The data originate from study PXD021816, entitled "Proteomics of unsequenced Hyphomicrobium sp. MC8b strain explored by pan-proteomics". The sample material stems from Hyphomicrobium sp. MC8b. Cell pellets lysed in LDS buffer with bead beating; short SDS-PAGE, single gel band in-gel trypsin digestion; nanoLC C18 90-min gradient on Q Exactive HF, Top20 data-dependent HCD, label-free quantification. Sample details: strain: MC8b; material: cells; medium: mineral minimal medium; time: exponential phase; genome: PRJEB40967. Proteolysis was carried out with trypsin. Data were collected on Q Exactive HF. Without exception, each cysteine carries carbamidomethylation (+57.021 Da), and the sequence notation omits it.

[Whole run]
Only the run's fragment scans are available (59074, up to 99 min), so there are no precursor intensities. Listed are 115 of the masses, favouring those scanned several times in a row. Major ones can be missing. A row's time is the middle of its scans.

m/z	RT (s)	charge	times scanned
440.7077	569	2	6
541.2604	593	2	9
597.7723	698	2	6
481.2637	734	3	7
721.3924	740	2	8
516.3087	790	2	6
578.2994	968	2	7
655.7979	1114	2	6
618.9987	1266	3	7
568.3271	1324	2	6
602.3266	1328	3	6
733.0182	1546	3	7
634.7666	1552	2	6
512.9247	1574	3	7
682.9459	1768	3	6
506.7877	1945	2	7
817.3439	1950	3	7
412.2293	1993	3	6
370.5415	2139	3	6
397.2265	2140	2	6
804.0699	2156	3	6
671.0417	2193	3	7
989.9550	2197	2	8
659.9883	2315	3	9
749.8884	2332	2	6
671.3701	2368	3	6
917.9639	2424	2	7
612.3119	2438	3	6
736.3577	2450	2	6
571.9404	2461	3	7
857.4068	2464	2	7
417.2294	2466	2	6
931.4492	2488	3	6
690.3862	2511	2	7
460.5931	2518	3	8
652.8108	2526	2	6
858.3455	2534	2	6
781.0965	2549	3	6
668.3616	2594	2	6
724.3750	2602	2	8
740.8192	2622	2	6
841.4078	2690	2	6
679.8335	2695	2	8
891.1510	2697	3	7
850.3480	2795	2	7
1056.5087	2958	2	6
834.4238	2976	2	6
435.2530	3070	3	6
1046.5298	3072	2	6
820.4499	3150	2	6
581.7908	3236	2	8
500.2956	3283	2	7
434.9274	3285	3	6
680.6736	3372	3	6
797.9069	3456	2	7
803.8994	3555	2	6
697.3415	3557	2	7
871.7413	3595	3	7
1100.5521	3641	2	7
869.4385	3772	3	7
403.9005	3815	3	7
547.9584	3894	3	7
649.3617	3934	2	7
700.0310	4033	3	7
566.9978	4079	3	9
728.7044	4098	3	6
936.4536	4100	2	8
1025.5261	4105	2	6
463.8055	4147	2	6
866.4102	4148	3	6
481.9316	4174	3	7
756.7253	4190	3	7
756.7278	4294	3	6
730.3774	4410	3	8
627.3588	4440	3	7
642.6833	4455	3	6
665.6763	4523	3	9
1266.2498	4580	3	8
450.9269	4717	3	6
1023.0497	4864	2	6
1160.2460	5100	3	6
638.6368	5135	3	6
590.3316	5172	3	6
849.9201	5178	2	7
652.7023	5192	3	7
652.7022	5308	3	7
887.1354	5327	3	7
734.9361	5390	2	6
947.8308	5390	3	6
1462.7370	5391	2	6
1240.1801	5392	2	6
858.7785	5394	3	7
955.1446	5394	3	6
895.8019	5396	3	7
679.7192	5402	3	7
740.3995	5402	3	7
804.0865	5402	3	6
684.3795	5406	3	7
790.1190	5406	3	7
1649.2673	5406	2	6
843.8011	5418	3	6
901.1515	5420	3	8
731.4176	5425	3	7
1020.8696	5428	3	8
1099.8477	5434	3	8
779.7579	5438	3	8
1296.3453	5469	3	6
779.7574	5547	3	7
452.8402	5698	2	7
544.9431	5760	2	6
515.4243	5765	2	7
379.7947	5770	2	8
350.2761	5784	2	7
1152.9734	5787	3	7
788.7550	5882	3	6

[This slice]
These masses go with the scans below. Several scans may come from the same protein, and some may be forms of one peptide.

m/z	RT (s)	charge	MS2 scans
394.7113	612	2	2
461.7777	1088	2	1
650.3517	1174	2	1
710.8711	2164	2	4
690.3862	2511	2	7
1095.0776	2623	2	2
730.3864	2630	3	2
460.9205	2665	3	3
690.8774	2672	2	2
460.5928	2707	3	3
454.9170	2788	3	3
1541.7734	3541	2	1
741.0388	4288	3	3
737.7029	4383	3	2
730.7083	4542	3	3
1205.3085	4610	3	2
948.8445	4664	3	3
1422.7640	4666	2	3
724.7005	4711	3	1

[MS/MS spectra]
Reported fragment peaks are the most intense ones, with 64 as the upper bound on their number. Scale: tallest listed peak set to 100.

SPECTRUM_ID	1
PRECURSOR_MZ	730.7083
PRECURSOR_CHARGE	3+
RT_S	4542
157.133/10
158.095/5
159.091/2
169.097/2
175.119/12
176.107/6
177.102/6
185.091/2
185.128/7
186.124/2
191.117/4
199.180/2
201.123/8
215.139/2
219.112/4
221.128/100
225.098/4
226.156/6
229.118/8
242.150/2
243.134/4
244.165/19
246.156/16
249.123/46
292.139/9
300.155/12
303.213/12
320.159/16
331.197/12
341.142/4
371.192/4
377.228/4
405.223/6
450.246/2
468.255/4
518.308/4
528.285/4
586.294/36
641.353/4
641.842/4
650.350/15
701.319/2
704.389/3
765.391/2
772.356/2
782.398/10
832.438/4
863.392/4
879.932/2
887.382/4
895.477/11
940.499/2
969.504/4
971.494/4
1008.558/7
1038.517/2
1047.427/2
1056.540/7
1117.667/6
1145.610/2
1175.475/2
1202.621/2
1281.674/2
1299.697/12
Interpreted peaks: y2 +PK 244.17 | y3 +S 331.20 | y4 +H 468.26 | y6 +WQ 782.40 | y7 +L 895.48 | y8 +I 1008.56 | y9 +H 1145.61 | y11 +PG 1299.70 | y11++ 650.35 | y17++ 971.49 | b2 +TF 249.12 | b3 +A 320.16 | y2-H2O 226.16 | y4-H2O 450.25 | y11-H2O 1281.67 | y11-NH3++ 641.84 | a2 221.13 | internal AL-CO 157.13 | internal SP 185.09 | internal AL 185.13 | internal FA-CO 191.12 | internal LD-CO 201.12 | internal FA 219.11 | internal HS 225.10 | internal LD 229.12 | internal PGH 292.14 | internal ALD 300.16 | internal PGHI 405.22 | internal PGHIL 518.31 | internal PGHILW 704.39 | imm. W 159.09
Proposed sequence: TFALDLN[Deamidated]DPGHILWQHSPK
Confidence: medium
Close rivals: TFALDLNDPGHILWQHSPK isolated at M+1 (very low)
Deamidation and a 13C precursor both add about 1 Da.
Protein: Methanol dehydrogenase (Cytochrome) large subunit apoprotein (SAMN04488557_2193, A0A1I7NHC5, Hyphomicrobium facile)

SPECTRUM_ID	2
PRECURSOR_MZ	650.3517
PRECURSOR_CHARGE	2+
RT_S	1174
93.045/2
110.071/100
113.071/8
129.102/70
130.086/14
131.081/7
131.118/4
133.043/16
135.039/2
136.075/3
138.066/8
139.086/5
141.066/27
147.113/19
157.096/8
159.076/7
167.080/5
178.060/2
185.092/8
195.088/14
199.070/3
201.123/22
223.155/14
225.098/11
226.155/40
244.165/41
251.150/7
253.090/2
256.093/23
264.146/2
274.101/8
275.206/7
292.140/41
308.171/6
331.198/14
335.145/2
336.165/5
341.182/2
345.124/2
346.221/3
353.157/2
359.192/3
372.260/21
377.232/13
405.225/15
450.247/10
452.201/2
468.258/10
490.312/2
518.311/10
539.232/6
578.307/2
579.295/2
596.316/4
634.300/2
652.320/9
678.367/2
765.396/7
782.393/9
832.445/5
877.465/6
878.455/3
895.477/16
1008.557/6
Interpreted peaks: y1 +K 147.11 | y2 +P 244.17 | y3 +S 331.20 | y4 +H 468.26 | y5 +Q 596.32 | y6 +W 782.39 | y7 +L 895.48 | y8 +I 1008.56 | b3 +PGH 292.14 | b4 +I 405.23 | b5 +L 518.31 | b7 +WQ 832.45 | y1-H2O 129.10 | y1-NH3 130.09 | y2-H2O 226.16 | y4-H2O 450.25 | y5-H2O 578.31 | y7-H2O 877.47 | y7-NH3 878.46 | a3 264.15 | a4 377.23 | a5 490.31 | internal SP-CO 157.10 | internal SP-H2O 167.08 | internal SP 185.09 | internal GH 195.09 | internal HI-CO 223.16 | internal HS 225.10 | internal HI 251.15 | internal GHI 308.17 | internal QHS-H2O 335.15 | internal QHS 353.16 | internal WQH 452.20 | internal WQHS 539.23 | imm. H 110.07
Proposed sequence: PGHILWQHSPK
Confidence: high
Close rivals: none
Protein: Methanol dehydrogenase (Cytochrome) large subunit apoprotein (SAMN04488557_2193, A0A1I7NHC5, Hyphomicrobium facile)

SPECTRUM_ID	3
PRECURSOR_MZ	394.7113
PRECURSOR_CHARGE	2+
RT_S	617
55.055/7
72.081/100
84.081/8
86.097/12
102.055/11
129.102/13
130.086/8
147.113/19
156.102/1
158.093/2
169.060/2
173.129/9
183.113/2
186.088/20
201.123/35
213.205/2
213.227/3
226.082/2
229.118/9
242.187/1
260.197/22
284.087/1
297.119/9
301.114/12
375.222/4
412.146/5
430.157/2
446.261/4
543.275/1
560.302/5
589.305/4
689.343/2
Interpreted peaks: y1 +K 147.11 | y2 +I 260.20 | y3 +D 375.22 | y4 +A 446.26 | y5 +N 560.30 | y6 +E 689.34 | b2 +VE 229.12 | y1-H2O 129.10 | y1-NH3 130.09 | y2-H2O 242.19 | y5-NH3 543.28 | a2 201.12 | internal NA-CO 158.09 | internal NA 186.09 | internal NAD 301.11 | internal ENAD 430.16 | imm. V 72.08 | imm. K-NH3 84.08 | imm. L/I 86.10 | imm. E 102.06
Proposed sequence: VENADIK
Confidence: high
Close rivals: none
Protein: Methanol dehydrogenase (Cytochrome) large subunit apoprotein (SAMN04488557_2193, A0A1I7NHC5, Hyphomicrobium facile)

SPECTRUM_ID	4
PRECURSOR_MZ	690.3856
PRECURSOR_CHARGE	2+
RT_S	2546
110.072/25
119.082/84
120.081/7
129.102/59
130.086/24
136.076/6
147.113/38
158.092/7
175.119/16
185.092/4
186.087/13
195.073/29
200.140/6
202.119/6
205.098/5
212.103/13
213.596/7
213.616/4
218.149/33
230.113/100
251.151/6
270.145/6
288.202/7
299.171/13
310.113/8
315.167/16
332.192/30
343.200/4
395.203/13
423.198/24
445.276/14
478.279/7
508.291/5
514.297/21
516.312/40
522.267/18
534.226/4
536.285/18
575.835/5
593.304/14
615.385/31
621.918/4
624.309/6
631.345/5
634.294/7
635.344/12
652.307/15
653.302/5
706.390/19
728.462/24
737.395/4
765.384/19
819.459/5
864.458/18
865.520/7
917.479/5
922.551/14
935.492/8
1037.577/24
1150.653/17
Interpreted peaks: y1 +K 147.11 | y2 +A 218.15 | y3 +N 332.19 | y4 +L 445.28 | y5 +A 516.31 | y6 +V 615.39 | y7 +L 728.46 | y8 +H 865.52 | y9 +G 922.55 | y10 +D 1037.58 | y11 +L 1150.65 | y11++ 575.84 | b2 +TQ 230.11 | b3 +L 343.20 | b6 +DGH 652.31 | b7 +L 765.38 | b8 +V 864.46 | b9 +A 935.49 | y1-H2O 129.10 | y1-NH3 130.09 | y2-H2O 200.14 | y3-NH3 315.17 | y12-NH3++ 631.35 | b2-H2O 212.10 | b6-H2O 634.29 | b9-H2O 917.48 | a2 202.12 | a6 624.31 | a7 737.40 | internal NA-CO 158.09 | internal NA 186.09 | internal HL 251.15 | internal ALN 299.17 | internal DGH 310.11 | internal LDGH 423.20 | imm. H 110.07
Proposed sequence: TQLDGHLVALNAK
Confidence: high
Close rivals: none
Protein: Methanol dehydrogenase (Cytochrome) large subunit apoprotein (SAMN04488557_2193, A0A1I7NHC5, Hyphomicrobium facile)

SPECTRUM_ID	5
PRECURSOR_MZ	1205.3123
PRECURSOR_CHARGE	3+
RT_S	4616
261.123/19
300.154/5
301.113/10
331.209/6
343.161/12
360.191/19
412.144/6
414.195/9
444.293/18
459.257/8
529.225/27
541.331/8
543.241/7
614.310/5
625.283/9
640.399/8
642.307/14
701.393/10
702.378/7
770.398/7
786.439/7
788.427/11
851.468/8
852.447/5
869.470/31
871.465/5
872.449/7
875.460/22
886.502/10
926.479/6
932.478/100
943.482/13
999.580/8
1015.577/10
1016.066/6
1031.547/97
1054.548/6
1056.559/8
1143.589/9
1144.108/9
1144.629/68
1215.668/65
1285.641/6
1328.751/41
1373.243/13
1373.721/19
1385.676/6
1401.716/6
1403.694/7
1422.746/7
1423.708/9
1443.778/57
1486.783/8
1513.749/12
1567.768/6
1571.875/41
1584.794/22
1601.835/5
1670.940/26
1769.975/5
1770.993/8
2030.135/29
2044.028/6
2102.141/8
Interpreted peaks: y3 +GVR 331.21 | y4 +L 444.29 | y7 +GAE 701.39 | y8 +S 788.43 | y9 +S 875.46 | y10 +G 932.48 | y11 +V 1031.55 | y12 +I 1144.63 | y13 +A 1215.67 | y14 +I 1328.75 | y15 +D 1443.78 | y16 +K 1571.88 | y16++ 786.44 | y17 +V 1670.94 | y20 +PYV 2030.14 | y20++ 1015.58 | y28++ 1422.75 | b3 +VEN 343.16 | b4 +A 414.20 | b5 +D 529.23 | b6 +I 642.31 | b7 +K 770.40 | b8 +V 869.47 | b10 +GQ 1054.55 | b13 +TET 1385.68 | b14 +Q 1513.75 | b15 +A 1584.79 | b21++ 1143.59 | b6-NH3 625.28 | b8-H2O 851.47 | b8-NH3 852.45 | b15-NH3 1567.77 | a6 614.31 | internal PY 261.12 | internal ADI 300.15 | internal NAD 301.11 | internal PYV 360.19 | internal PYVV 459.26 | internal PYVVKD 702.38
Proposed sequence: VENADIKVGQTETQAPYVVKDIAIVGSSGAELGVR
Confidence: high
Close rivals: none
Protein: Methanol dehydrogenase (Cytochrome) large subunit apoprotein (SAMN04488557_2193, A0A1I7NHC5, Hyphomicrobium facile)

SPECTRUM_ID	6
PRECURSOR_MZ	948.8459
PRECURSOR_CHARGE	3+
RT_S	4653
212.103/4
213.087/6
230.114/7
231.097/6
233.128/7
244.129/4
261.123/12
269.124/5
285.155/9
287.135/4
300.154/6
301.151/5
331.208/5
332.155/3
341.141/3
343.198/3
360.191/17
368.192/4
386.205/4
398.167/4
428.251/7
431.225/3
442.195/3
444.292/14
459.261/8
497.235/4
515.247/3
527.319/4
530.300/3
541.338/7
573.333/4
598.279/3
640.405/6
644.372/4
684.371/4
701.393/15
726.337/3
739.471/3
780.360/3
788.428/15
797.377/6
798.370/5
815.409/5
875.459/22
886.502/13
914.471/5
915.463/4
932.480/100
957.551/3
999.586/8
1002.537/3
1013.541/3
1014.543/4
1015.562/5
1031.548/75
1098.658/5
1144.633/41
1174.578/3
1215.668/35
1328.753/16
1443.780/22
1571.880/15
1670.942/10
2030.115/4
Compared with scan 5, the neutral mass is about 769.40 Da lighter. Shared peaks include that scan's y12, y13, y14, y15, y16, y17, y20 and y20++. Shifted by that mass: scan 5's b10 to 285.16 (b3 here).
Interpreted peaks: y3 +GVR 331.21 | y4 +L 444.29 | y5 +E 573.33 | y6 +A 644.37 | y7 +G 701.39 | y8 +S 788.43 | y9 +S 875.46 | y10 +G 932.48 | y11 +V 1031.55 | y12 +I 1144.63 | y13 +A 1215.67 | y14 +I 1328.75 | y15 +D 1443.78 | y16 +K 1571.88 | y17 +V 1670.94 | y20 +PYV 2030.12 | y20++ 1015.56 | b3 +VGQ 285.16 | b4 +T 386.21 | b5 +E 515.25 | b11 1174.58 | y7-NH3 684.37 | y10-H2O 914.47 | y11-H2O 1013.54 | b4-H2O 368.19 | b5-H2O 497.24 | b6-H2O 598.28 | b7-H2O 726.34 | b8-H2O 797.38 | b8-NH3 798.37 | internal QT-H2O 212.10 | internal TE-H2O 213.09 | internal QT 230.11 | internal TE 231.10 | internal PY-CO 233.13 | internal KD 244.13 | internal PY 261.12 | internal GQT-H2O 269.12 | internal GQT 287.14 | internal DIA 300.15 | internal TQA 301.15 | internal VKD 343.20 | internal PYV 360.19 | internal KDIA 428.25 | internal APYV 431.23 | internal PYVV 459.26 | y11-H2O M+1 1014.54
Proposed sequence: VGQTETQAPYVVKDIAIVGSSGAELGVR
Confidence: high
Close rivals: none
Protein: Methanol dehydrogenase (Cytochrome) large subunit apoprotein (SAMN04488557_2193, A0A1I7NHC5, Hyphomicrobium facile)

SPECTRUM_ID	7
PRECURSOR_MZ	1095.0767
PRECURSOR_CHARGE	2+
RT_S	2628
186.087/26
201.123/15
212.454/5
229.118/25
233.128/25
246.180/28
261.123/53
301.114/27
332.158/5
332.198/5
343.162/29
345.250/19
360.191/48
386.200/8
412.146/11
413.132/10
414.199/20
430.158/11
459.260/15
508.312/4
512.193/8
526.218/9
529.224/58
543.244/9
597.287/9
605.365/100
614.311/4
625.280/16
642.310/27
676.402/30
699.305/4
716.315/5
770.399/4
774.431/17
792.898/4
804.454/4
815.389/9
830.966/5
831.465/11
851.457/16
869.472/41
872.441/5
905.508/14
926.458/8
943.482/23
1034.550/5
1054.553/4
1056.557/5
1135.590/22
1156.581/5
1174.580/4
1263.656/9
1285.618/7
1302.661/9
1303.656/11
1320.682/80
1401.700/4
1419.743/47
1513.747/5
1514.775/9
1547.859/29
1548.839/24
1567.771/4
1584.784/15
Relative to scan 5, the neutral mass is about 1424.78 Da lighter. Recurring here: scan 5's b4, b5, b6, b7, b8, b10, b14 and b15. Shifted by that mass: scan 5's y20 to 605.37 (y5 here).
Interpreted peaks: y2 +VK 246.18 | y3 +V 345.25 | y4 +Y 508.31 | y5 +P 605.37 | y6 +A 676.40 | y7 +Q 804.45 | y8 +T 905.51 | y9 +E 1034.55 | y10 +T 1135.59 | y11 +Q 1263.66 | y12 +G 1320.68 | y13 +V 1419.74 | y14++ +K 774.43 | y15++ +I 830.97 | b2 +VE 229.12 | b3 +N 343.16 | b4 +A 414.20 | b5 +D 529.22 | b6 +I 642.31 | b7 +K 770.40 | b8 +V 869.47 | b10 +GQ 1054.55 | b14 1513.75 | b15 +A 1584.78 | b15++ 792.90 | y12-H2O 1302.66 | y12-NH3 1303.66 | b5-NH3 512.19 | b6-NH3 625.28 | b8-H2O 851.46 | b15-NH3 1567.77 | a2 201.12 | a4 386.20 | a6 614.31 | internal NA 186.09 | internal PY-CO 233.13 | internal PY 261.12 | internal NAD 301.11 | internal APY 332.16 | internal PYV 360.19 | internal ENAD 430.16 | internal PYVV 459.26
Proposed sequence: VENADIKVGQTETQAPYVVK
Confidence: high
Close rivals: none
Protein: Methanol dehydrogenase (Cytochrome) large subunit apoprotein (SAMN04488557_2193, A0A1I7NHC5, Hyphomicrobium facile)

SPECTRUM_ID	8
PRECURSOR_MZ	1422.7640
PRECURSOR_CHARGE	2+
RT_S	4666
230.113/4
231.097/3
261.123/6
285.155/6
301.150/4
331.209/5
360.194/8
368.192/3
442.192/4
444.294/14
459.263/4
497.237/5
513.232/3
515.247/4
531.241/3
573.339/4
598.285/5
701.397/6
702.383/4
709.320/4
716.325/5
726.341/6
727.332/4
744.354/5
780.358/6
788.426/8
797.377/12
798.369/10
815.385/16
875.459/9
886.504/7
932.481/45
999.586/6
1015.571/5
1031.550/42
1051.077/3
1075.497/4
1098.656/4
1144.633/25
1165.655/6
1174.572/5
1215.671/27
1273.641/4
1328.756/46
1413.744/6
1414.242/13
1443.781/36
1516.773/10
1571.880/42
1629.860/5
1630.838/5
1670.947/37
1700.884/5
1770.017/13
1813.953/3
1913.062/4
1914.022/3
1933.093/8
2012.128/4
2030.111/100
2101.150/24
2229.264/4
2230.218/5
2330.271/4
The same neutral mass as scan 6, in a different charge state and at about the same time. Shared peaks include that scan's y12, y13, y14, y15, y16, y17, y20 and y20++.
Interpreted peaks: y3 +GVR 331.21 | y4 +L 444.29 | y5 +E 573.34 | y7 +GA 701.40 | y8 +S 788.43 | y9 +S 875.46 | y10 +G 932.48 | y11 +V 1031.55 | y12 +I 1144.63 | y13 +A 1215.67 | y14 +I 1328.76 | y15 +D 1443.78 | y16 +K 1571.88 | y17 +V 1670.95 | y18 +V 1770.02 | y19 +Y 1933.09 | y20 +P 2030.11 | y20++ 1015.57 | y21 +A 2101.15 | y21++ 1051.08 | y23 +TQ 2330.27 | y23++ 1165.66 | b3 +VGQ 285.16 | b5 +TE 515.25 | b7 +TQ 744.35 | b8 +A 815.39 | b10 +PY 1075.50 | b11 +V 1174.57 | b12 +V 1273.64 | b14 +KD 1516.77 | b15 +I 1629.86 | b16 +A 1700.88 | b17 +I 1813.95 | b18 +V 1913.06 | y20-H2O 2012.13 | b4-H2O 368.19 | b5-H2O 497.24 | b6-H2O 598.29 | b7-H2O 726.34 | b7-NH3 727.33 | b8-H2O 797.38 | b8-NH3 798.37 | precursor-H2O++ 1413.74 | precursor-NH3++ 1414.24 | internal QT 230.11 | internal TE 231.10 | internal PY 261.12 | internal TQA 301.15 | internal PYV 360.19 | internal PYVV 459.26 | internal PYVVKD 702.38
Proposed sequence: VGQTETQAPYVVKDIAIVGSSGAELGVR
Confidence: high
Close rivals: none
Protein: Methanol dehydrogenase (Cytochrome) large subunit apoprotein (SAMN04488557_2193, A0A1I7NHC5, Hyphomicrobium facile)

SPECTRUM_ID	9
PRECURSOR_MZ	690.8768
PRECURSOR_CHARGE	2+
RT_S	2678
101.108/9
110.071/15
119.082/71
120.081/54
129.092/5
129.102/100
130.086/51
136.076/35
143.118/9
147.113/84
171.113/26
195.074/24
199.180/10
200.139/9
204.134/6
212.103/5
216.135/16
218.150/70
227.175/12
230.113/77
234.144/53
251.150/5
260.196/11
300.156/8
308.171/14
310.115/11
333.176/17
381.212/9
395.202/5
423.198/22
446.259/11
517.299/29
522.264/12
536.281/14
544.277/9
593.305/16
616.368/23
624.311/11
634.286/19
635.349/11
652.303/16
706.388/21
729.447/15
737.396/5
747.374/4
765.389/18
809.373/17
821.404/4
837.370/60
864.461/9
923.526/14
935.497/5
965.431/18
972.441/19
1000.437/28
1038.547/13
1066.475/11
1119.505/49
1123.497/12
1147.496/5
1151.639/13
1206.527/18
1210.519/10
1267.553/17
Relative to scan 4, this peptide measures about 0.98 Da heavier. Recurring here: that scan's b2, b6, b7, b8, b9, y1 and y2. Shifted by that mass: that scan's y3 to 333.18, y4 to 446.26, y5 to 517.30, y6 to 616.37, y7 to 729.45.
Interpreted peaks: y1 +K 147.11 | y2 +A 218.15 | y3 +N[Deamidated] 333.18 | y4 +L 446.26 | y5 +A 517.30 | y6 +V 616.37 | y7 +L 729.45 | y9 +GH 923.53 | y10 +D 1038.55 | y11 +L 1151.64 | b2 +TQ 230.11 | b6 652.30 | b7 +L 765.39 | b8 +V 864.46 | b9 +A 935.50 | y1-H2O 129.10 | y1-NH3 130.09 | y2-H2O 200.14 | b2-H2O 212.10 | b6-H2O 634.29 | b7-H2O 747.37 | a6 624.31 | a7 737.40 | internal ALN[Deamidated] 300.16 | internal GHL 308.17 | internal DGH 310.12 | internal LDGH 423.20 | imm. K 101.11 | imm. H 110.07
Proposed sequence: TQLDGHLVALN[Deamidated]AK
Confidence: high
Close rivals: none
Protein: Methanol dehydrogenase (Cytochrome) large subunit apoprotein (SAMN04488557_2193, A0A1I7NHC5, Hyphomicrobium facile)

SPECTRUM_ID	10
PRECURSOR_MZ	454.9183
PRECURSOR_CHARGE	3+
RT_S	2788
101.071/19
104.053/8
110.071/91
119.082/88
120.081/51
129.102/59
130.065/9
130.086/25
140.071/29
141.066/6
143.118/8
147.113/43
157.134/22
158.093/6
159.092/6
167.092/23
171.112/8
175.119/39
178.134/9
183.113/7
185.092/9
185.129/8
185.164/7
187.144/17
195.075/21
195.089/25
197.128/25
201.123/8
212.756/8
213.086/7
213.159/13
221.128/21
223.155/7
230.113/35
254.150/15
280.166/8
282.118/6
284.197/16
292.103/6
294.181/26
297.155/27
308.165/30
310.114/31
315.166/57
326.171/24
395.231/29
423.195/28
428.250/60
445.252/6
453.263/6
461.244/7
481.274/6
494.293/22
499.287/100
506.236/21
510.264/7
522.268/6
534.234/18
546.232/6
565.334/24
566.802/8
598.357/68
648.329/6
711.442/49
Relative to scan 4, the neutral mass is about 17.02 Da lighter. The peaks in common include scan 4's b2 and y1. Moved by the same mass: scan 4's y3 to 315.17, y4 to 428.25, y5 to 499.29, y6 to 598.36, y7 to 711.44.
Interpreted peaks: y1 +K 147.11 | y3 +N[Ammonia-loss]A 315.17 | y4 +L 428.25 | y5 +A 499.29 | y6 +V 598.36 | y7 +L 711.44 | y9++ +GH 453.26 | b2 +TQ 230.11 | y1-H2O 129.10 | y1-NH3 130.09 | y2-NH3 201.12 | y3-H2O 297.16 | b2-NH3 213.09 | b3-NH3 326.17 | internal LVA 284.20 | internal DGH 310.11 | internal LDGH 423.20 | imm. Q 101.07 | imm. H 110.07
Proposed sequence: TQLDGHLVALN[Ammonia-loss]AK
Confidence: low
Close rivals: none
Protein: Methanol dehydrogenase (Cytochrome) large subunit apoprotein (SAMN04488557_2193, A0A1I7NHC5, Hyphomicrobium facile), if the peptide is right

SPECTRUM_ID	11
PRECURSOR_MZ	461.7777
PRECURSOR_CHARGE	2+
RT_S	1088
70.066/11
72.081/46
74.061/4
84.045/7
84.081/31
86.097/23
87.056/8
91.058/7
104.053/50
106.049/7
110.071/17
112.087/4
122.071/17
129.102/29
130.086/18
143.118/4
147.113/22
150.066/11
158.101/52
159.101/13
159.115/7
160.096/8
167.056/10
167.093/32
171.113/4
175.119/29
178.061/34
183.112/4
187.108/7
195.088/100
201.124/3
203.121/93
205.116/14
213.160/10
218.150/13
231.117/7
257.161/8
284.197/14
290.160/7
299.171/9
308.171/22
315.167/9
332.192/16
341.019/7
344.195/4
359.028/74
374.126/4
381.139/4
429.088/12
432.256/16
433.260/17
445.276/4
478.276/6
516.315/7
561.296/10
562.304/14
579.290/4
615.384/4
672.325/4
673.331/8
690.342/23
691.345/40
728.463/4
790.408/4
Compared with scan 4, this peptide measures about 457.22 Da lighter. Shared peaks include scan 4's y1, y2, y3, y4, y5, y6 and y7. Shifted by that mass: that scan's b6 to 195.09 (b2 here), b7 to 308.17 (b3 here), b9 to 478.28 (b5 here).
Interpreted peaks: y1 +K 147.11 | y2 +A 218.15 | y3 +N 332.19 | y4 +L 445.28 | y5 +A 516.32 | y6 +V 615.38 | y7 +L 728.46 | b2 +GH 195.09 | b3 +L 308.17 | b5 +VA 478.28 | y1-H2O 129.10 | y1-NH3 130.09 | y2-NH3 201.12 | y3-NH3 315.17 | b3-H2O 290.16 | a2 167.09 | internal LVA 284.20 | internal ALN 299.17 | imm. V 72.08 | imm. K-NH3 84.08 | imm. L/I 86.10 | imm. N 87.06 | imm. H 110.07
Proposed sequence: GHLVALNAK
Confidence: high
Close rivals: none
Protein: Methanol dehydrogenase (Cytochrome) large subunit apoprotein (SAMN04488557_2193, A0A1I7NHC5, Hyphomicrobium facile)

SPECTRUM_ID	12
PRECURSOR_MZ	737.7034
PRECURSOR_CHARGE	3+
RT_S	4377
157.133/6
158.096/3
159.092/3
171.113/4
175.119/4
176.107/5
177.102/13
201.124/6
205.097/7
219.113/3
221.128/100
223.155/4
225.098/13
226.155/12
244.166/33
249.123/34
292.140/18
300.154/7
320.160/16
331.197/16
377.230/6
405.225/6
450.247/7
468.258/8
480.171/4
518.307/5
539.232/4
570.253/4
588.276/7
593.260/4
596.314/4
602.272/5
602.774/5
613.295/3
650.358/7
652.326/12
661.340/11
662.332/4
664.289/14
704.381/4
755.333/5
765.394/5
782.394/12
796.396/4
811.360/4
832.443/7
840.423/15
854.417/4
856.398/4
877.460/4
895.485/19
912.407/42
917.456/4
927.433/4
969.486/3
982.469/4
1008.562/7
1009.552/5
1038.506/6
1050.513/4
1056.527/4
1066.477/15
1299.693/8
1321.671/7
Compared with scan 2, this peptide measures about 911.40 Da heavier. The peaks in common include that scan's y2, y3, y4, y5, y6, y7 and y8.
Interpreted peaks: y2 +PK 244.17 | y3 +S 331.20 | y4 +H 468.26 | y5 +Q 596.31 | y6 +W 782.39 | y7 +L 895.49 | y8 +I 1008.56 | y11 +PGH 1299.69 | y11++ 650.36 | b2 +TF 249.12 | b3 +A 320.16 | b5 +LD[Cation:Na] 570.25 | b8 +LND 912.41 | b10 +PG 1066.48 | b11++ +H 602.27 | y2-H2O 226.16 | y4-H2O 450.25 | y7-H2O 877.46 | a2 221.13 | internal FA 219.11 | internal HS 225.10 | internal PGH 292.14 | internal PGHI 405.23 | internal D[Cation:Na]LND 480.17 | internal PGHIL 518.31 | internal WQHS 539.23 | imm. W 159.09 | b11++ M+1 602.77
Proposed sequence: TFALDLNDPGHILWQHSPK with a sodium ion in place of a proton (+21.982 Da); the site is not settled
Confidence: fairly high
Close rivals: none
Protein: Methanol dehydrogenase (Cytochrome) large subunit apoprotein (SAMN04488557_2193, A0A1I7NHC5, Hyphomicrobium facile)

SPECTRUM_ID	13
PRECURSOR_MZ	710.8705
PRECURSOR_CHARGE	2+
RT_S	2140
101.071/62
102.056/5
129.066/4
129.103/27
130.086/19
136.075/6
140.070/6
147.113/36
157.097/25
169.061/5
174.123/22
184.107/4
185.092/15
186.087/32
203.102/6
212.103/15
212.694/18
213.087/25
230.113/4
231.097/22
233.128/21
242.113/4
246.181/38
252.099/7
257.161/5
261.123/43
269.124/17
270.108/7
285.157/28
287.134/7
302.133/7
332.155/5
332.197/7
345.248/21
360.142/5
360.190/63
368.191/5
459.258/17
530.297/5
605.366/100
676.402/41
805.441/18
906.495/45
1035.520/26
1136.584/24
Against scan 7, the neutral mass is about 768.41 Da lighter. The peaks in common include that scan's y2, y3, y5 and y6.
Interpreted peaks: y1 +K 147.11 | y2 +V 246.18 | y3 +V 345.25 | y5 +PY 605.37 | y6 +A 676.40 | y7 +Q[Deamidated] 805.44 | y8 +T 906.50 | y10 +TE 1136.58 | b2 +VG 157.10 | b3 +Q 285.16 | y1-NH3 130.09 | b4-H2O 368.19 | a2 129.10 | a3 257.16 | internal GQ 186.09 | internal TE-CO 203.10 | internal QT-H2O 212.10 | internal TE-H2O 213.09 | internal QT 230.11 | internal TE 231.10 | internal PY-CO 233.13 | internal PY 261.12 | internal GQT-H2O 269.12 | internal GQT 287.13 | internal TQ[Deamidated]A 302.13 | internal ETQ[Deamidated] 360.14 | internal PYV 360.19 | internal PYVV 459.26 | imm. Q 101.07 | imm. E 102.06 | imm. Y 136.08
Proposed sequence: VGQTETQ[Deamidated]APYVVK
Confidence: high
Close rivals: none
Protein: Methanol dehydrogenase (Cytochrome) large subunit apoprotein (SAMN04488557_2193, A0A1I7NHC5, Hyphomicrobium facile)

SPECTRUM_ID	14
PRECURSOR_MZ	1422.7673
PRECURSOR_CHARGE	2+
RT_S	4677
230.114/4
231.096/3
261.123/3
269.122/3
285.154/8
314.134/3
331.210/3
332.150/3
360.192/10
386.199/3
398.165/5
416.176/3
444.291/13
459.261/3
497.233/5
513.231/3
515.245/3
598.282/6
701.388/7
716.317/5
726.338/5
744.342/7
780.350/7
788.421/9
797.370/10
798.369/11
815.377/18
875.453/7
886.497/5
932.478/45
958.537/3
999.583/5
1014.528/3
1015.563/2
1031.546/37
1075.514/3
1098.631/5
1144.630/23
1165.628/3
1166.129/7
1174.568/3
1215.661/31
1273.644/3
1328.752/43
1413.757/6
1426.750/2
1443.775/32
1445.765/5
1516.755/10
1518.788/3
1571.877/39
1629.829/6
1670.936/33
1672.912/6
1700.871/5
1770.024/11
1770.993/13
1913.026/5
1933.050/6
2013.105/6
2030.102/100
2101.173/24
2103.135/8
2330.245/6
The same neutral mass as scan 6, in a different charge state and at about the same time. Recurring here: scan 6's y12, y13, y14, y15, y16, y17, y20 and y20++.
Interpreted peaks: y3 +GVR 331.21 | y4 +L 444.29 | y7 +GAE 701.39 | y8 +S 788.42 | y9 +S 875.45 | y10 +G 932.48 | y11 +V 1031.55 | y12 +I 1144.63 | y13 +A 1215.66 | y14 +I 1328.75 | y15 +D 1443.78 | y16 +K 1571.88 | y17 +V 1670.94 | y18 +V 1770.02 | y19 +Y 1933.05 | y20 +P 2030.10 | y20++ 1015.56 | y21 +A 2101.17 | y23 +TQ 2330.25 | y23++ 1165.63 | b3 +VGQ 285.15 | b4 +T 386.20 | b5 +E 515.25 | b7 +TQ 744.34 | b8 +A 815.38 | b10 +PY 1075.51 | b11 +V 1174.57 | b12 +V 1273.64 | b14 +KD 1516.76 | b15 +I 1629.83 | b16 +A 1700.87 | b18 +IV 1913.03 | y11-NH3 1014.53 | y15-NH3 1426.75 | y19-NH3++ 958.54 | y20-NH3 2013.11 | b5-H2O 497.23 | b6-H2O 598.28 | b7-H2O 726.34 | b8-H2O 797.37 | b8-NH3 798.37 | precursor-H2O++ 1413.76 | internal QT 230.11 | internal TE 231.10 | internal PY 261.12 | internal PYV 360.19 | internal GQTE 416.18 | internal PYVV 459.26 | y23++ M+1 1166.13
Proposed sequence: VGQTETQAPYVVKDIAIVGSSGAELGVR
Confidence: fairly high
Close rivals: none
Protein: Methanol dehydrogenase (Cytochrome) large subunit apoprotein (SAMN04488557_2193, A0A1I7NHC5, Hyphomicrobium facile)

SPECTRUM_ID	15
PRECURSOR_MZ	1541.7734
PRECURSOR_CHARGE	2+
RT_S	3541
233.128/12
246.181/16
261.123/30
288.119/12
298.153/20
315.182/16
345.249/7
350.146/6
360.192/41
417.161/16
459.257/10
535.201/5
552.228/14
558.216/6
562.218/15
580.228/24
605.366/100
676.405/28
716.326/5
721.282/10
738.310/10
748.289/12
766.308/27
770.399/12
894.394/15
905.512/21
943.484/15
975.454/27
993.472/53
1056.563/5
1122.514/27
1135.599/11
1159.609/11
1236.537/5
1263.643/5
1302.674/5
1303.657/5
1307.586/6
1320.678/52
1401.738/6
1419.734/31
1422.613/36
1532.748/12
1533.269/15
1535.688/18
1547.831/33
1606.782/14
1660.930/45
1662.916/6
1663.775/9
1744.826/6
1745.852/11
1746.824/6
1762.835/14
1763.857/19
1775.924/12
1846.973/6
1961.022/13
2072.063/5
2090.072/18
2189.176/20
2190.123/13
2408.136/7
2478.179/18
Interpreted peaks: y2 +VK 246.18 | y3 +V 345.25 | y5 +PY 605.37 | y6 +A 676.41 | y8 +TQ 905.51 | y10 +TE 1135.60 | y11 +Q 1263.64 | y12 +G 1320.68 | y13 +V 1419.73 | y14 +K 1547.83 | y15 +I 1660.93 | y16 +D 1775.92 | y17 +A 1846.97 | y18 +N 1961.02 | y19 +E 2090.07 | y20 +V 2189.18 | b3 +TGE 288.12 | b4 +E 417.16 | b6 +FW[Oxidation] 766.31 | b7 +K 894.39 | b8 +V 993.47 | b9 +E 1122.51 | b10 +N 1236.54 | b11 +A 1307.59 | b12 +D 1422.61 | b13 +I 1535.69 | b14 +K 1663.78 | b15 +V 1762.84 | b22 2478.18 | y12-H2O 1302.67 | y12-NH3 1303.66 | y13-H2O 1401.74 | y19-H2O 2072.06 | b6-H2O 748.29 | b8-H2O 975.45 | b15-H2O 1744.83 | b15-NH3 1745.85 | a6 738.31 | precursor-H2O++ 1532.75 | precursor-NH3++ 1533.27 | internal PY-CO 233.13 | internal PY 261.12 | internal PYV 360.19 | internal PYVV 459.26
Proposed sequence: TGEEFW[Oxidation]KVENADIKVGQTETQAPYVVK
Confidence: very low
Close rivals: none
Protein: Methanol dehydrogenase (Cytochrome) large subunit apoprotein (SAMN04488557_2193, A0A1I7NHC5, Hyphomicrobium facile), if the peptide is right

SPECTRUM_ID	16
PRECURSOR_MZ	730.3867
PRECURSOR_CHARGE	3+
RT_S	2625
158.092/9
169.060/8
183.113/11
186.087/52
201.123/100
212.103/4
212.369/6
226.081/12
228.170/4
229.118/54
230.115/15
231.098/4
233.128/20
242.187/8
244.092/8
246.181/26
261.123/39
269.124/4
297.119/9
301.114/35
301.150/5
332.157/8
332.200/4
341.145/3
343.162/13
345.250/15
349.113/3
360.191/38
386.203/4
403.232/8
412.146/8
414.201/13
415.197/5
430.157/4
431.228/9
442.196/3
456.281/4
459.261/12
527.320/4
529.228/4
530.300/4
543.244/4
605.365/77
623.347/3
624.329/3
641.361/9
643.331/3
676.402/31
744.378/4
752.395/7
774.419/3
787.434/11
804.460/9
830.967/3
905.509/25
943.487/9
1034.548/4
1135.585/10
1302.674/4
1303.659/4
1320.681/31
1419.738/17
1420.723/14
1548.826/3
The same neutral mass as scan 7, in a different charge state and at about the same time. The peaks in common include scan 7's y6, y7, y8, y9, y12, y13, y14++ and y15++.
Interpreted peaks: y2 +VK 246.18 | y3 +V 345.25 | y5 +PY 605.37 | y6 +A 676.40 | y7 +Q 804.46 | y8 +T 905.51 | y9 +E 1034.55 | y12 +GQT 1320.68 | y13 +V 1419.74 | y14++ +K 774.42 | y15++ +I 830.97 | b2 +VE 229.12 | b3 +N 343.16 | b4 +A 414.20 | b5 +D 529.23 | y2-H2O 228.17 | y7-NH3 787.43 | y12-H2O 1302.67 | y12-NH3 1303.66 | b7-H2O 752.40 | a2 201.12 | a4 386.20 | internal NA-CO 158.09 | internal NA 186.09 | internal QT-H2O 212.10 | internal EN-H2O 226.08 | internal QT 230.12 | internal TE 231.10 | internal PY-CO 233.13 | internal IK 242.19 | internal EN 244.09 | internal PY 261.12 | internal NAD 301.11 | internal TQA 301.15 | internal PYV 360.19 | internal ENAD 430.16 | internal APYV 431.23 | internal DIKV 456.28 | internal PYVV 459.26
Proposed sequence: VENADIKVGQTETQAPYVVK
Confidence: high
Close rivals: none
Protein: Methanol dehydrogenase (Cytochrome) large subunit apoprotein (SAMN04488557_2193, A0A1I7NHC5, Hyphomicrobium facile)

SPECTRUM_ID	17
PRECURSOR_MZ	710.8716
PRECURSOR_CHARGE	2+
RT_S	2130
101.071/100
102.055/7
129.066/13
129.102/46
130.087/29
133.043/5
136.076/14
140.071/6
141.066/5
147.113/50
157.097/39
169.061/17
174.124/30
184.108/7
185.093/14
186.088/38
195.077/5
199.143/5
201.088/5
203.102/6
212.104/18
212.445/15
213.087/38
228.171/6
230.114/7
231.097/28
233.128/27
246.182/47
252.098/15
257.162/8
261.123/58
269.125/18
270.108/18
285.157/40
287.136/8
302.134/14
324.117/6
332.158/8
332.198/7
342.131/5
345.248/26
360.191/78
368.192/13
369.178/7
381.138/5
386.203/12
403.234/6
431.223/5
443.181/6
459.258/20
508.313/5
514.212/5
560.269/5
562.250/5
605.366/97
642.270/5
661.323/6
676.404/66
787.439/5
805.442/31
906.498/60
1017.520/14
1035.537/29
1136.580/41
Same precursor as scan 13 and at about the same time. Recurring here: scan 13's y1, y2, y3, y5, y6, y7, y8 and y10.
Interpreted peaks: y1 +K 147.11 | y2 +V 246.18 | y3 +V 345.25 | y4 +Y 508.31 | y5 +P 605.37 | y6 +A 676.40 | y7 +Q[Deamidated] 805.44 | y8 +T 906.50 | y9 +E 1035.54 | y10 +T 1136.58 | b2 +VG 157.10 | b3 +Q 285.16 | b4 +T 386.20 | y1-NH3 130.09 | y2-H2O 228.17 | y9-H2O 1017.52 | b4-H2O 368.19 | b4-NH3 369.18 | a2 129.10 | a3 257.16 | internal GQ 186.09 | internal VV 199.14 | internal Q[Deamidated]A 201.09 | internal TE-CO 203.10 | internal QT-H2O 212.10 | internal TE-H2O 213.09 | internal QT 230.11 | internal TE 231.10 | internal PY-CO 233.13 | internal PY 261.12 | internal GQT-H2O 269.13 | internal GQT 287.14 | internal TQ[Deamidated]A 302.13 | internal APY 332.16 | internal PYV 360.19 | internal PYVV 459.26 | imm. Q 101.07 | imm. E 102.06 | imm. Y 136.08
Proposed sequence: VGQTETQ[Deamidated]APYVVK
Confidence: high
Close rivals: none
Protein: Methanol dehydrogenase (Cytochrome) large subunit apoprotein (SAMN04488557_2193, A0A1I7NHC5, Hyphomicrobium facile)

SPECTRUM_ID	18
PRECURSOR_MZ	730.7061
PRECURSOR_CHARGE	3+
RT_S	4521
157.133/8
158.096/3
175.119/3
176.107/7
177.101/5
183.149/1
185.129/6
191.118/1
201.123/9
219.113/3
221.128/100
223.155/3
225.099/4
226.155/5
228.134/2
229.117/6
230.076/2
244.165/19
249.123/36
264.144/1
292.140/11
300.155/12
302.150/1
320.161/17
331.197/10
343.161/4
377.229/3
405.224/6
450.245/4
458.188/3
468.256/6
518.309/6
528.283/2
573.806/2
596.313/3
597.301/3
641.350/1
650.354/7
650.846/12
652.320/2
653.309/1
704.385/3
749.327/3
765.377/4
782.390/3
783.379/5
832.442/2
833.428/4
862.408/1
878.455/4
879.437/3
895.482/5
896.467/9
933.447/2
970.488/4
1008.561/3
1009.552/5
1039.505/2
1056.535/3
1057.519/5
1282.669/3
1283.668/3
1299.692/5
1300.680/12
Compared with scan 12, this peptide measures about 20.99 Da lighter. The peaks in common include scan 12's b2, b3, y2, y3 and y4.
Interpreted peaks: y2 +PK 244.17 | y3 +S 331.20 | y4 +H 468.26 | y5 +Q[Deamidated] 597.30 | y6 +W 783.38 | y7 +L 896.47 | y8 +I 1009.55 | y9++ +H 573.81 | y11 +PG 1300.68 | y11++ 650.85 | y13++ +ND 765.38 | y15++ +DL 879.44 | b2 +TF 249.12 | b3 +A 320.16 | y2-H2O 226.16 | y4-H2O 450.25 | y7-H2O 878.46 | y11-H2O 1282.67 | y11-NH3 1283.67 | b3-H2O 302.15 | a2 221.13 | internal AL-CO 157.13 | internal AL 185.13 | internal FA-CO 191.12 | internal LD-CO 201.12 | internal FA 219.11 | internal HS 225.10 | internal LN 228.13 | internal LD 229.12 | internal ND 230.08 | internal PGH 292.14 | internal ALD 300.16 | internal DLN 343.16 | internal PGHI 405.22 | internal DLND 458.19 | internal PGHIL 518.31 | internal PGHILW 704.39
Proposed sequence: TFALDLNDPGHILWQ[Deamidated]HSPK
Confidence: fairly high
Close rivals: none
Protein: Methanol dehydrogenase (Cytochrome) large subunit apoprotein (SAMN04488557_2193, A0A1I7NHC5, Hyphomicrobium facile)

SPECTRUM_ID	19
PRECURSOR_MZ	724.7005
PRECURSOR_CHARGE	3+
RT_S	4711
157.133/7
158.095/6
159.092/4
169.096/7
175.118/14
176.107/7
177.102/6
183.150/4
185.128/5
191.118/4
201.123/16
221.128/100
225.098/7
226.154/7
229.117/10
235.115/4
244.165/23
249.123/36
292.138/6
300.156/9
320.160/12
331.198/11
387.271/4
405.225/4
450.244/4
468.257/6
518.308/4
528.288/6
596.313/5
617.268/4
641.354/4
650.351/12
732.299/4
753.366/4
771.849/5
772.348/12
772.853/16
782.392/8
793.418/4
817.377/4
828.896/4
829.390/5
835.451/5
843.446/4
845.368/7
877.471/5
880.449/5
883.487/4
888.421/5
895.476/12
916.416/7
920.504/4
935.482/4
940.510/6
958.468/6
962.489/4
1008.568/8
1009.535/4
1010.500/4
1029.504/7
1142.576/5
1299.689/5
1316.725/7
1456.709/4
Against scan 18, the neutral mass is about 18.02 Da lighter. Shared peaks include that scan's b2, b3, y2, y3 and y4.
Interpreted peaks: y2 +PK 244.17 | y3 +S 331.20 | y4 +H 468.26 | y5 +Q 596.31 | y6 +W 782.39 | y7 +L 895.48 | y8 +I 1008.57 | y11 +PGH 1299.69 | y11++ 650.35 | y17++ 962.49 | b2 +TF 249.12 | b3 +A 320.16 | y2-H2O 226.15 | y4-H2O 450.24 | y7-H2O 877.47 | a2 221.13 | internal AL-CO 157.13 | internal AL 185.13 | internal LD-CO 201.12 | internal HS 225.10 | internal LD 229.12 | internal PGH 292.14 | internal ALD 300.16 | internal PGHI 405.23 | internal PGHIL 518.31 | imm. W 159.09
Proposed sequence: TFALDLN[Ammonia-loss]DPGHILWQHSPK
Confidence: medium
Close rivals: none
Protein: Methanol dehydrogenase (Cytochrome) large subunit apoprotein (SAMN04488557_2193, A0A1I7NHC5, Hyphomicrobium facile), if the peptide is right

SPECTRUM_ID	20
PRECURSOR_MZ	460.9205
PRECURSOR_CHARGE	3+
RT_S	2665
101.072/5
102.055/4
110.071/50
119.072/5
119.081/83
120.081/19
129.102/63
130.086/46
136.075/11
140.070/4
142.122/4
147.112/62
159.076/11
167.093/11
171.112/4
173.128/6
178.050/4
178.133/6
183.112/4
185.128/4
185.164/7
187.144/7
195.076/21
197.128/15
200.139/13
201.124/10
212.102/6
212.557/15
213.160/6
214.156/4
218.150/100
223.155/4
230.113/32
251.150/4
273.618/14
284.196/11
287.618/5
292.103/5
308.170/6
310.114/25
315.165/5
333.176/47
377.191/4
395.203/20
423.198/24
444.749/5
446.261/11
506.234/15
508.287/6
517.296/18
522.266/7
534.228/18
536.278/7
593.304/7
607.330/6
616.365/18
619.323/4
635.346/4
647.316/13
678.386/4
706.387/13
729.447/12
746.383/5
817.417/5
The same neutral mass as scan 9, in a different charge state and at about the same time. Shared peaks include scan 9's b2, y1, y2, y3, y4, y5, y6 and y7.
Interpreted peaks: y1 +K 147.11 | y2 +A 218.15 | y3 +N[Deamidated] 333.18 | y3++ 167.09 | y4 +L 446.26 | y5 +A 517.30 | y6 +V 616.37 | y7 +L 729.45 | b2 +TQ 230.11 | y1-H2O 129.10 | y1-NH3 130.09 | y2-H2O 200.14 | y2-NH3 201.12 | y3-H2O 315.17 | b2-H2O 212.10 | internal VA 171.11 | internal AL 185.13 | internal LV-CO 185.16 | internal LV 213.16 | internal HL-CO 223.16 | internal HL 251.15 | internal LVA 284.20 | internal GHL 308.17 | internal DGH 310.11 | internal LDGH 423.20 | imm. Q 101.07 | imm. H 110.07
Proposed sequence: TQLDGHLVALN[Deamidated]AK
Confidence: high
Close rivals: none
Protein: Methanol dehydrogenase (Cytochrome) large subunit apoprotein (SAMN04488557_2193, A0A1I7NHC5, Hyphomicrobium facile)

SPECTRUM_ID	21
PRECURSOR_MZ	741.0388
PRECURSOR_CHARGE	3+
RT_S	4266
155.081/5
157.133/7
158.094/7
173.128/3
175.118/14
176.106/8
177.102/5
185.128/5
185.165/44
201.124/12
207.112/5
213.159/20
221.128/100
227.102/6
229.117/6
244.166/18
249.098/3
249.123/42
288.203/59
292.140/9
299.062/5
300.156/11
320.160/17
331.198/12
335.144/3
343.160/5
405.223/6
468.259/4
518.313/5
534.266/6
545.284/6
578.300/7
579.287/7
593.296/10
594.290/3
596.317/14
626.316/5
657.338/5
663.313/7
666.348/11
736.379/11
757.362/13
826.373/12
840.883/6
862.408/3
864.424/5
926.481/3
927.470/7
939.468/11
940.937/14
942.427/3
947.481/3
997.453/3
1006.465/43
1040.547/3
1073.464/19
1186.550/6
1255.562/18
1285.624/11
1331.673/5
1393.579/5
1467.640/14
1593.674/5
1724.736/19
Compared with scan 12, the neutral mass is about 10.01 Da heavier. Shared peaks include scan 12's b2, b3, y2, y3, y4 and y5.
Interpreted peaks: y2 +PK 244.17 | y3 +S 331.20 | y4 +H 468.26 | y5 +Q 596.32 | y7 +LW[Dioxidation] 927.47 | y8 +I 1040.55 | y11 +PGH 1331.67 | y11++ 666.35 | b2 +TF 249.12 | b3 +A 320.16 | y5-H2O 578.30 | y5-NH3 579.29 | y11-H2O++ 657.34 | a2 221.13 | internal PGH 292.14 | internal ALD 300.16 | internal DLN 343.16 | internal PGHI 405.22 | internal PGHIL 518.31 | internal PGHILW[Dioxidation] 736.38
Proposed sequence: TFALDLNDPGHILW[Dioxidation]QHSPK
Confidence: fairly high
Close rivals: none
Protein: Methanol dehydrogenase (Cytochrome) large subunit apoprotein (SAMN04488557_2193, A0A1I7NHC5, Hyphomicrobium facile)

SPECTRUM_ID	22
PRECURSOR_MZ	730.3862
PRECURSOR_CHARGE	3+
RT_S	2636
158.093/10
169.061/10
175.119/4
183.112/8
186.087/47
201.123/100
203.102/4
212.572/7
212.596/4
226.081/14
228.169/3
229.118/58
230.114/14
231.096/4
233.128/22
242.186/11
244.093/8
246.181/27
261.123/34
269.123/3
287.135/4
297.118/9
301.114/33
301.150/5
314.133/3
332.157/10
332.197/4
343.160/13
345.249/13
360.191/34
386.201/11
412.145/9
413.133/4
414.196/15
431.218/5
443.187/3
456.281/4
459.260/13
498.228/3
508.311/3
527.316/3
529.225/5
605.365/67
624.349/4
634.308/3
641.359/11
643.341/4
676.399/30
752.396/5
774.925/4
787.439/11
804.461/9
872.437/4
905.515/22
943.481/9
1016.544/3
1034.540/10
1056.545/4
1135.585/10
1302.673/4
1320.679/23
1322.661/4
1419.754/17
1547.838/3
The same precursor as scan 16 and at about the same time. The peaks in common include scan 16's y3, y5, y6, y7, y8, y9, y12 and y13.
Interpreted peaks: y2 +VK 246.18 | y3 +V 345.25 | y4 +Y 508.31 | y5 +P 605.37 | y6 +A 676.40 | y7 +Q 804.46 | y8 +T 905.52 | y9 +E 1034.54 | y10 +T 1135.59 | y12 +GQ 1320.68 | y13 +V 1419.75 | y14 +K 1547.84 | b2 +VE 229.12 | b3 +N 343.16 | b4 +A 414.20 | b5 +D 529.23 | y2-H2O 228.17 | y7-NH3 787.44 | y9-H2O 1016.54 | y12-H2O 1302.67 | b7-H2O 752.40 | b12-NH3++ 634.31 | a2 201.12 | a4 386.20 | internal NA-CO 158.09 | internal NA 186.09 | internal TE-CO 203.10 | internal EN-H2O 226.08 | internal QT 230.11 | internal TE 231.10 | internal PY-CO 233.13 | internal IK 242.19 | internal EN 244.09 | internal PY 261.12 | internal GQT-H2O 269.12 | internal GQT 287.14 | internal NAD 301.11 | internal TQA 301.15 | internal APY 332.16 | internal PYV 360.19 | internal DIKV 456.28 | internal PYVV 459.26
Proposed sequence: VENADIKVGQTETQAPYVVK
Confidence: high
Close rivals: none
Protein: Methanol dehydrogenase (Cytochrome) large subunit apoprotein (SAMN04488557_2193, A0A1I7NHC5, Hyphomicrobium facile)

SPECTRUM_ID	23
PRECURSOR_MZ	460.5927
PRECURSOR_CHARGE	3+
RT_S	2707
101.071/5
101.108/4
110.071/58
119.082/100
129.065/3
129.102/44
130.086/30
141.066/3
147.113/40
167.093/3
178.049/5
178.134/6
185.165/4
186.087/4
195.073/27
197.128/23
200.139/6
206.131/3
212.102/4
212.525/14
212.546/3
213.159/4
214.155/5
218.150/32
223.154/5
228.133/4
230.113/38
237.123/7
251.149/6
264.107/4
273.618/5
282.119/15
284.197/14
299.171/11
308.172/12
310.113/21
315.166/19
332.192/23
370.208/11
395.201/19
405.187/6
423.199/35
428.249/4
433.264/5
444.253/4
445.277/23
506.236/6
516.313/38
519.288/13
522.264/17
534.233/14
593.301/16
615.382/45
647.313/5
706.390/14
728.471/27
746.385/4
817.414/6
The same neutral mass as scan 4, at another charge, but 3 min later. The peaks in common include scan 4's b2, y1, y2, y3, y4, y5, y6 and y7.
Interpreted peaks: y1 +K 147.11 | y2 +A 218.15 | y3 +N 332.19 | y4 +L 445.28 | y5 +A 516.31 | y6 +V 615.38 | y7 +L 728.47 | y8++ +H 433.26 | y10++ +DG 519.29 | b2 +TQ 230.11 | y1-H2O 129.10 | y1-NH3 130.09 | y2-H2O 200.14 | y3-NH3 315.17 | y4-NH3 428.25 | b2-H2O 212.10 | internal LV-CO 185.17 | internal NA 186.09 | internal LV 213.16 | internal HL-CO 223.15 | internal LN 228.13 | internal HL 251.15 | internal LVA 284.20 | internal ALN 299.17 | internal GHL 308.17 | internal DGH 310.11 | internal ALNA 370.21 | internal LDGH 423.20 | imm. Q 101.07 | imm. K 101.11 | imm. H 110.07
Proposed sequence: TQLDGHLVALNAK
Confidence: high
Close rivals: none
Protein: Methanol dehydrogenase (Cytochrome) large subunit apoprotein (SAMN04488557_2193, A0A1I7NHC5, Hyphomicrobium facile)

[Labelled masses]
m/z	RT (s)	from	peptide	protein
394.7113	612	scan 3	VENADIK	Methanol dehydrogenase (Cytochrome) large subunit apoprotein (A0A1I7NHC5)
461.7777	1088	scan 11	GHLVALNAK	Methanol dehydrogenase (Cytochrome) large subunit apoprotein (A0A1I7NHC5)
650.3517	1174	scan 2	PGHILWQHSPK	Methanol dehydrogenase (Cytochrome) large subunit apoprotein (A0A1I7NHC5)
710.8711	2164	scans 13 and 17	VGQTETQ[Deamidated]APYVVK	Methanol dehydrogenase (Cytochrome) large subunit apoprotein (A0A1I7NHC5)
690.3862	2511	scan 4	TQLDGHLVALNAK	Methanol dehydrogenase (Cytochrome) large subunit apoprotein (A0A1I7NHC5)
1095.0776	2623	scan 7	VENADIKVGQTETQAPYVVK	Methanol dehydrogenase (Cytochrome) large subunit apoprotein (A0A1I7NHC5)
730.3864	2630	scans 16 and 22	VENADIKVGQTETQAPYVVK	Methanol dehydrogenase (Cytochrome) large subunit apoprotein (A0A1I7NHC5)
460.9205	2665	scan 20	TQLDGHLVALN[Deamidated]AK	Methanol dehydrogenase (Cytochrome) large subunit apoprotein (A0A1I7NHC5)
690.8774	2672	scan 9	TQLDGHLVALN[Deamidated]AK	Methanol dehydrogenase (Cytochrome) large subunit apoprotein (A0A1I7NHC5)
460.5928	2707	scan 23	TQLDGHLVALNAK	Methanol dehydrogenase (Cytochrome) large subunit apoprotein (A0A1I7NHC5)
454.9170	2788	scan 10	TQLDGHLVALN[Ammonia-loss]AK (uncertain)	Methanol dehydrogenase (Cytochrome) large subunit apoprotein (A0A1I7NHC5), if the peptide is right
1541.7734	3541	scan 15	TGEEFW[Oxidation]KVENADIKVGQTETQAPYVVK (only a guess)	Methanol dehydrogenase (Cytochrome) large subunit apoprotein (A0A1I7NHC5), if the peptide is right
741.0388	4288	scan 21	TFALDLNDPGHILW[Dioxidation]QHSPK	Methanol dehydrogenase (Cytochrome) large subunit apoprotein (A0A1I7NHC5)
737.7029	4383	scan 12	TFALDLNDPGHILWQHSPK with a sodium ion in place of a proton (+21.982 Da); the site is not settled	Methanol dehydrogenase (Cytochrome) large subunit apoprotein (A0A1I7NHC5)
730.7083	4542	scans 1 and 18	TFALDLNDPGHILWQ[Deamidated]HSPK	Methanol dehydrogenase (Cytochrome) large subunit apoprotein (A0A1I7NHC5)
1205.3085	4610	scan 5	VENADIKVGQTETQAPYVVKDIAIVGSSGAELGVR	Methanol dehydrogenase (Cytochrome) large subunit apoprotein (A0A1I7NHC5)
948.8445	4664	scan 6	VGQTETQAPYVVKDIAIVGSSGAELGVR	Methanol dehydrogenase (Cytochrome) large subunit apoprotein (A0A1I7NHC5)
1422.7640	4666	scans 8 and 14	VGQTETQAPYVVKDIAIVGSSGAELGVR	Methanol dehydrogenase (Cytochrome) large subunit apoprotein (A0A1I7NHC5)
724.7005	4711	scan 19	TFALDLN[Ammonia-loss]DPGHILWQHSPK (uncertain)	Methanol dehydrogenase (Cytochrome) large subunit apoprotein (A0A1I7NHC5), if the peptide is right

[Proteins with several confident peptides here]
- Scans 1, 2, 3, 4, 5, 6, 7, 8, 9, 11, 12, 13, 14, 16, 17, 18, 20, 21, 22 and 23: 9 peptides of Methanol dehydrogenase (Cytochrome) large subunit apoprotein (SAMN04488557_2193, A0A1I7NHC5, Hyphomicrobium facile). These scans cover residues 107-125, 159-171 and 179-213 of its 629 residues. Scans 10, 15 and 19 may belong here too.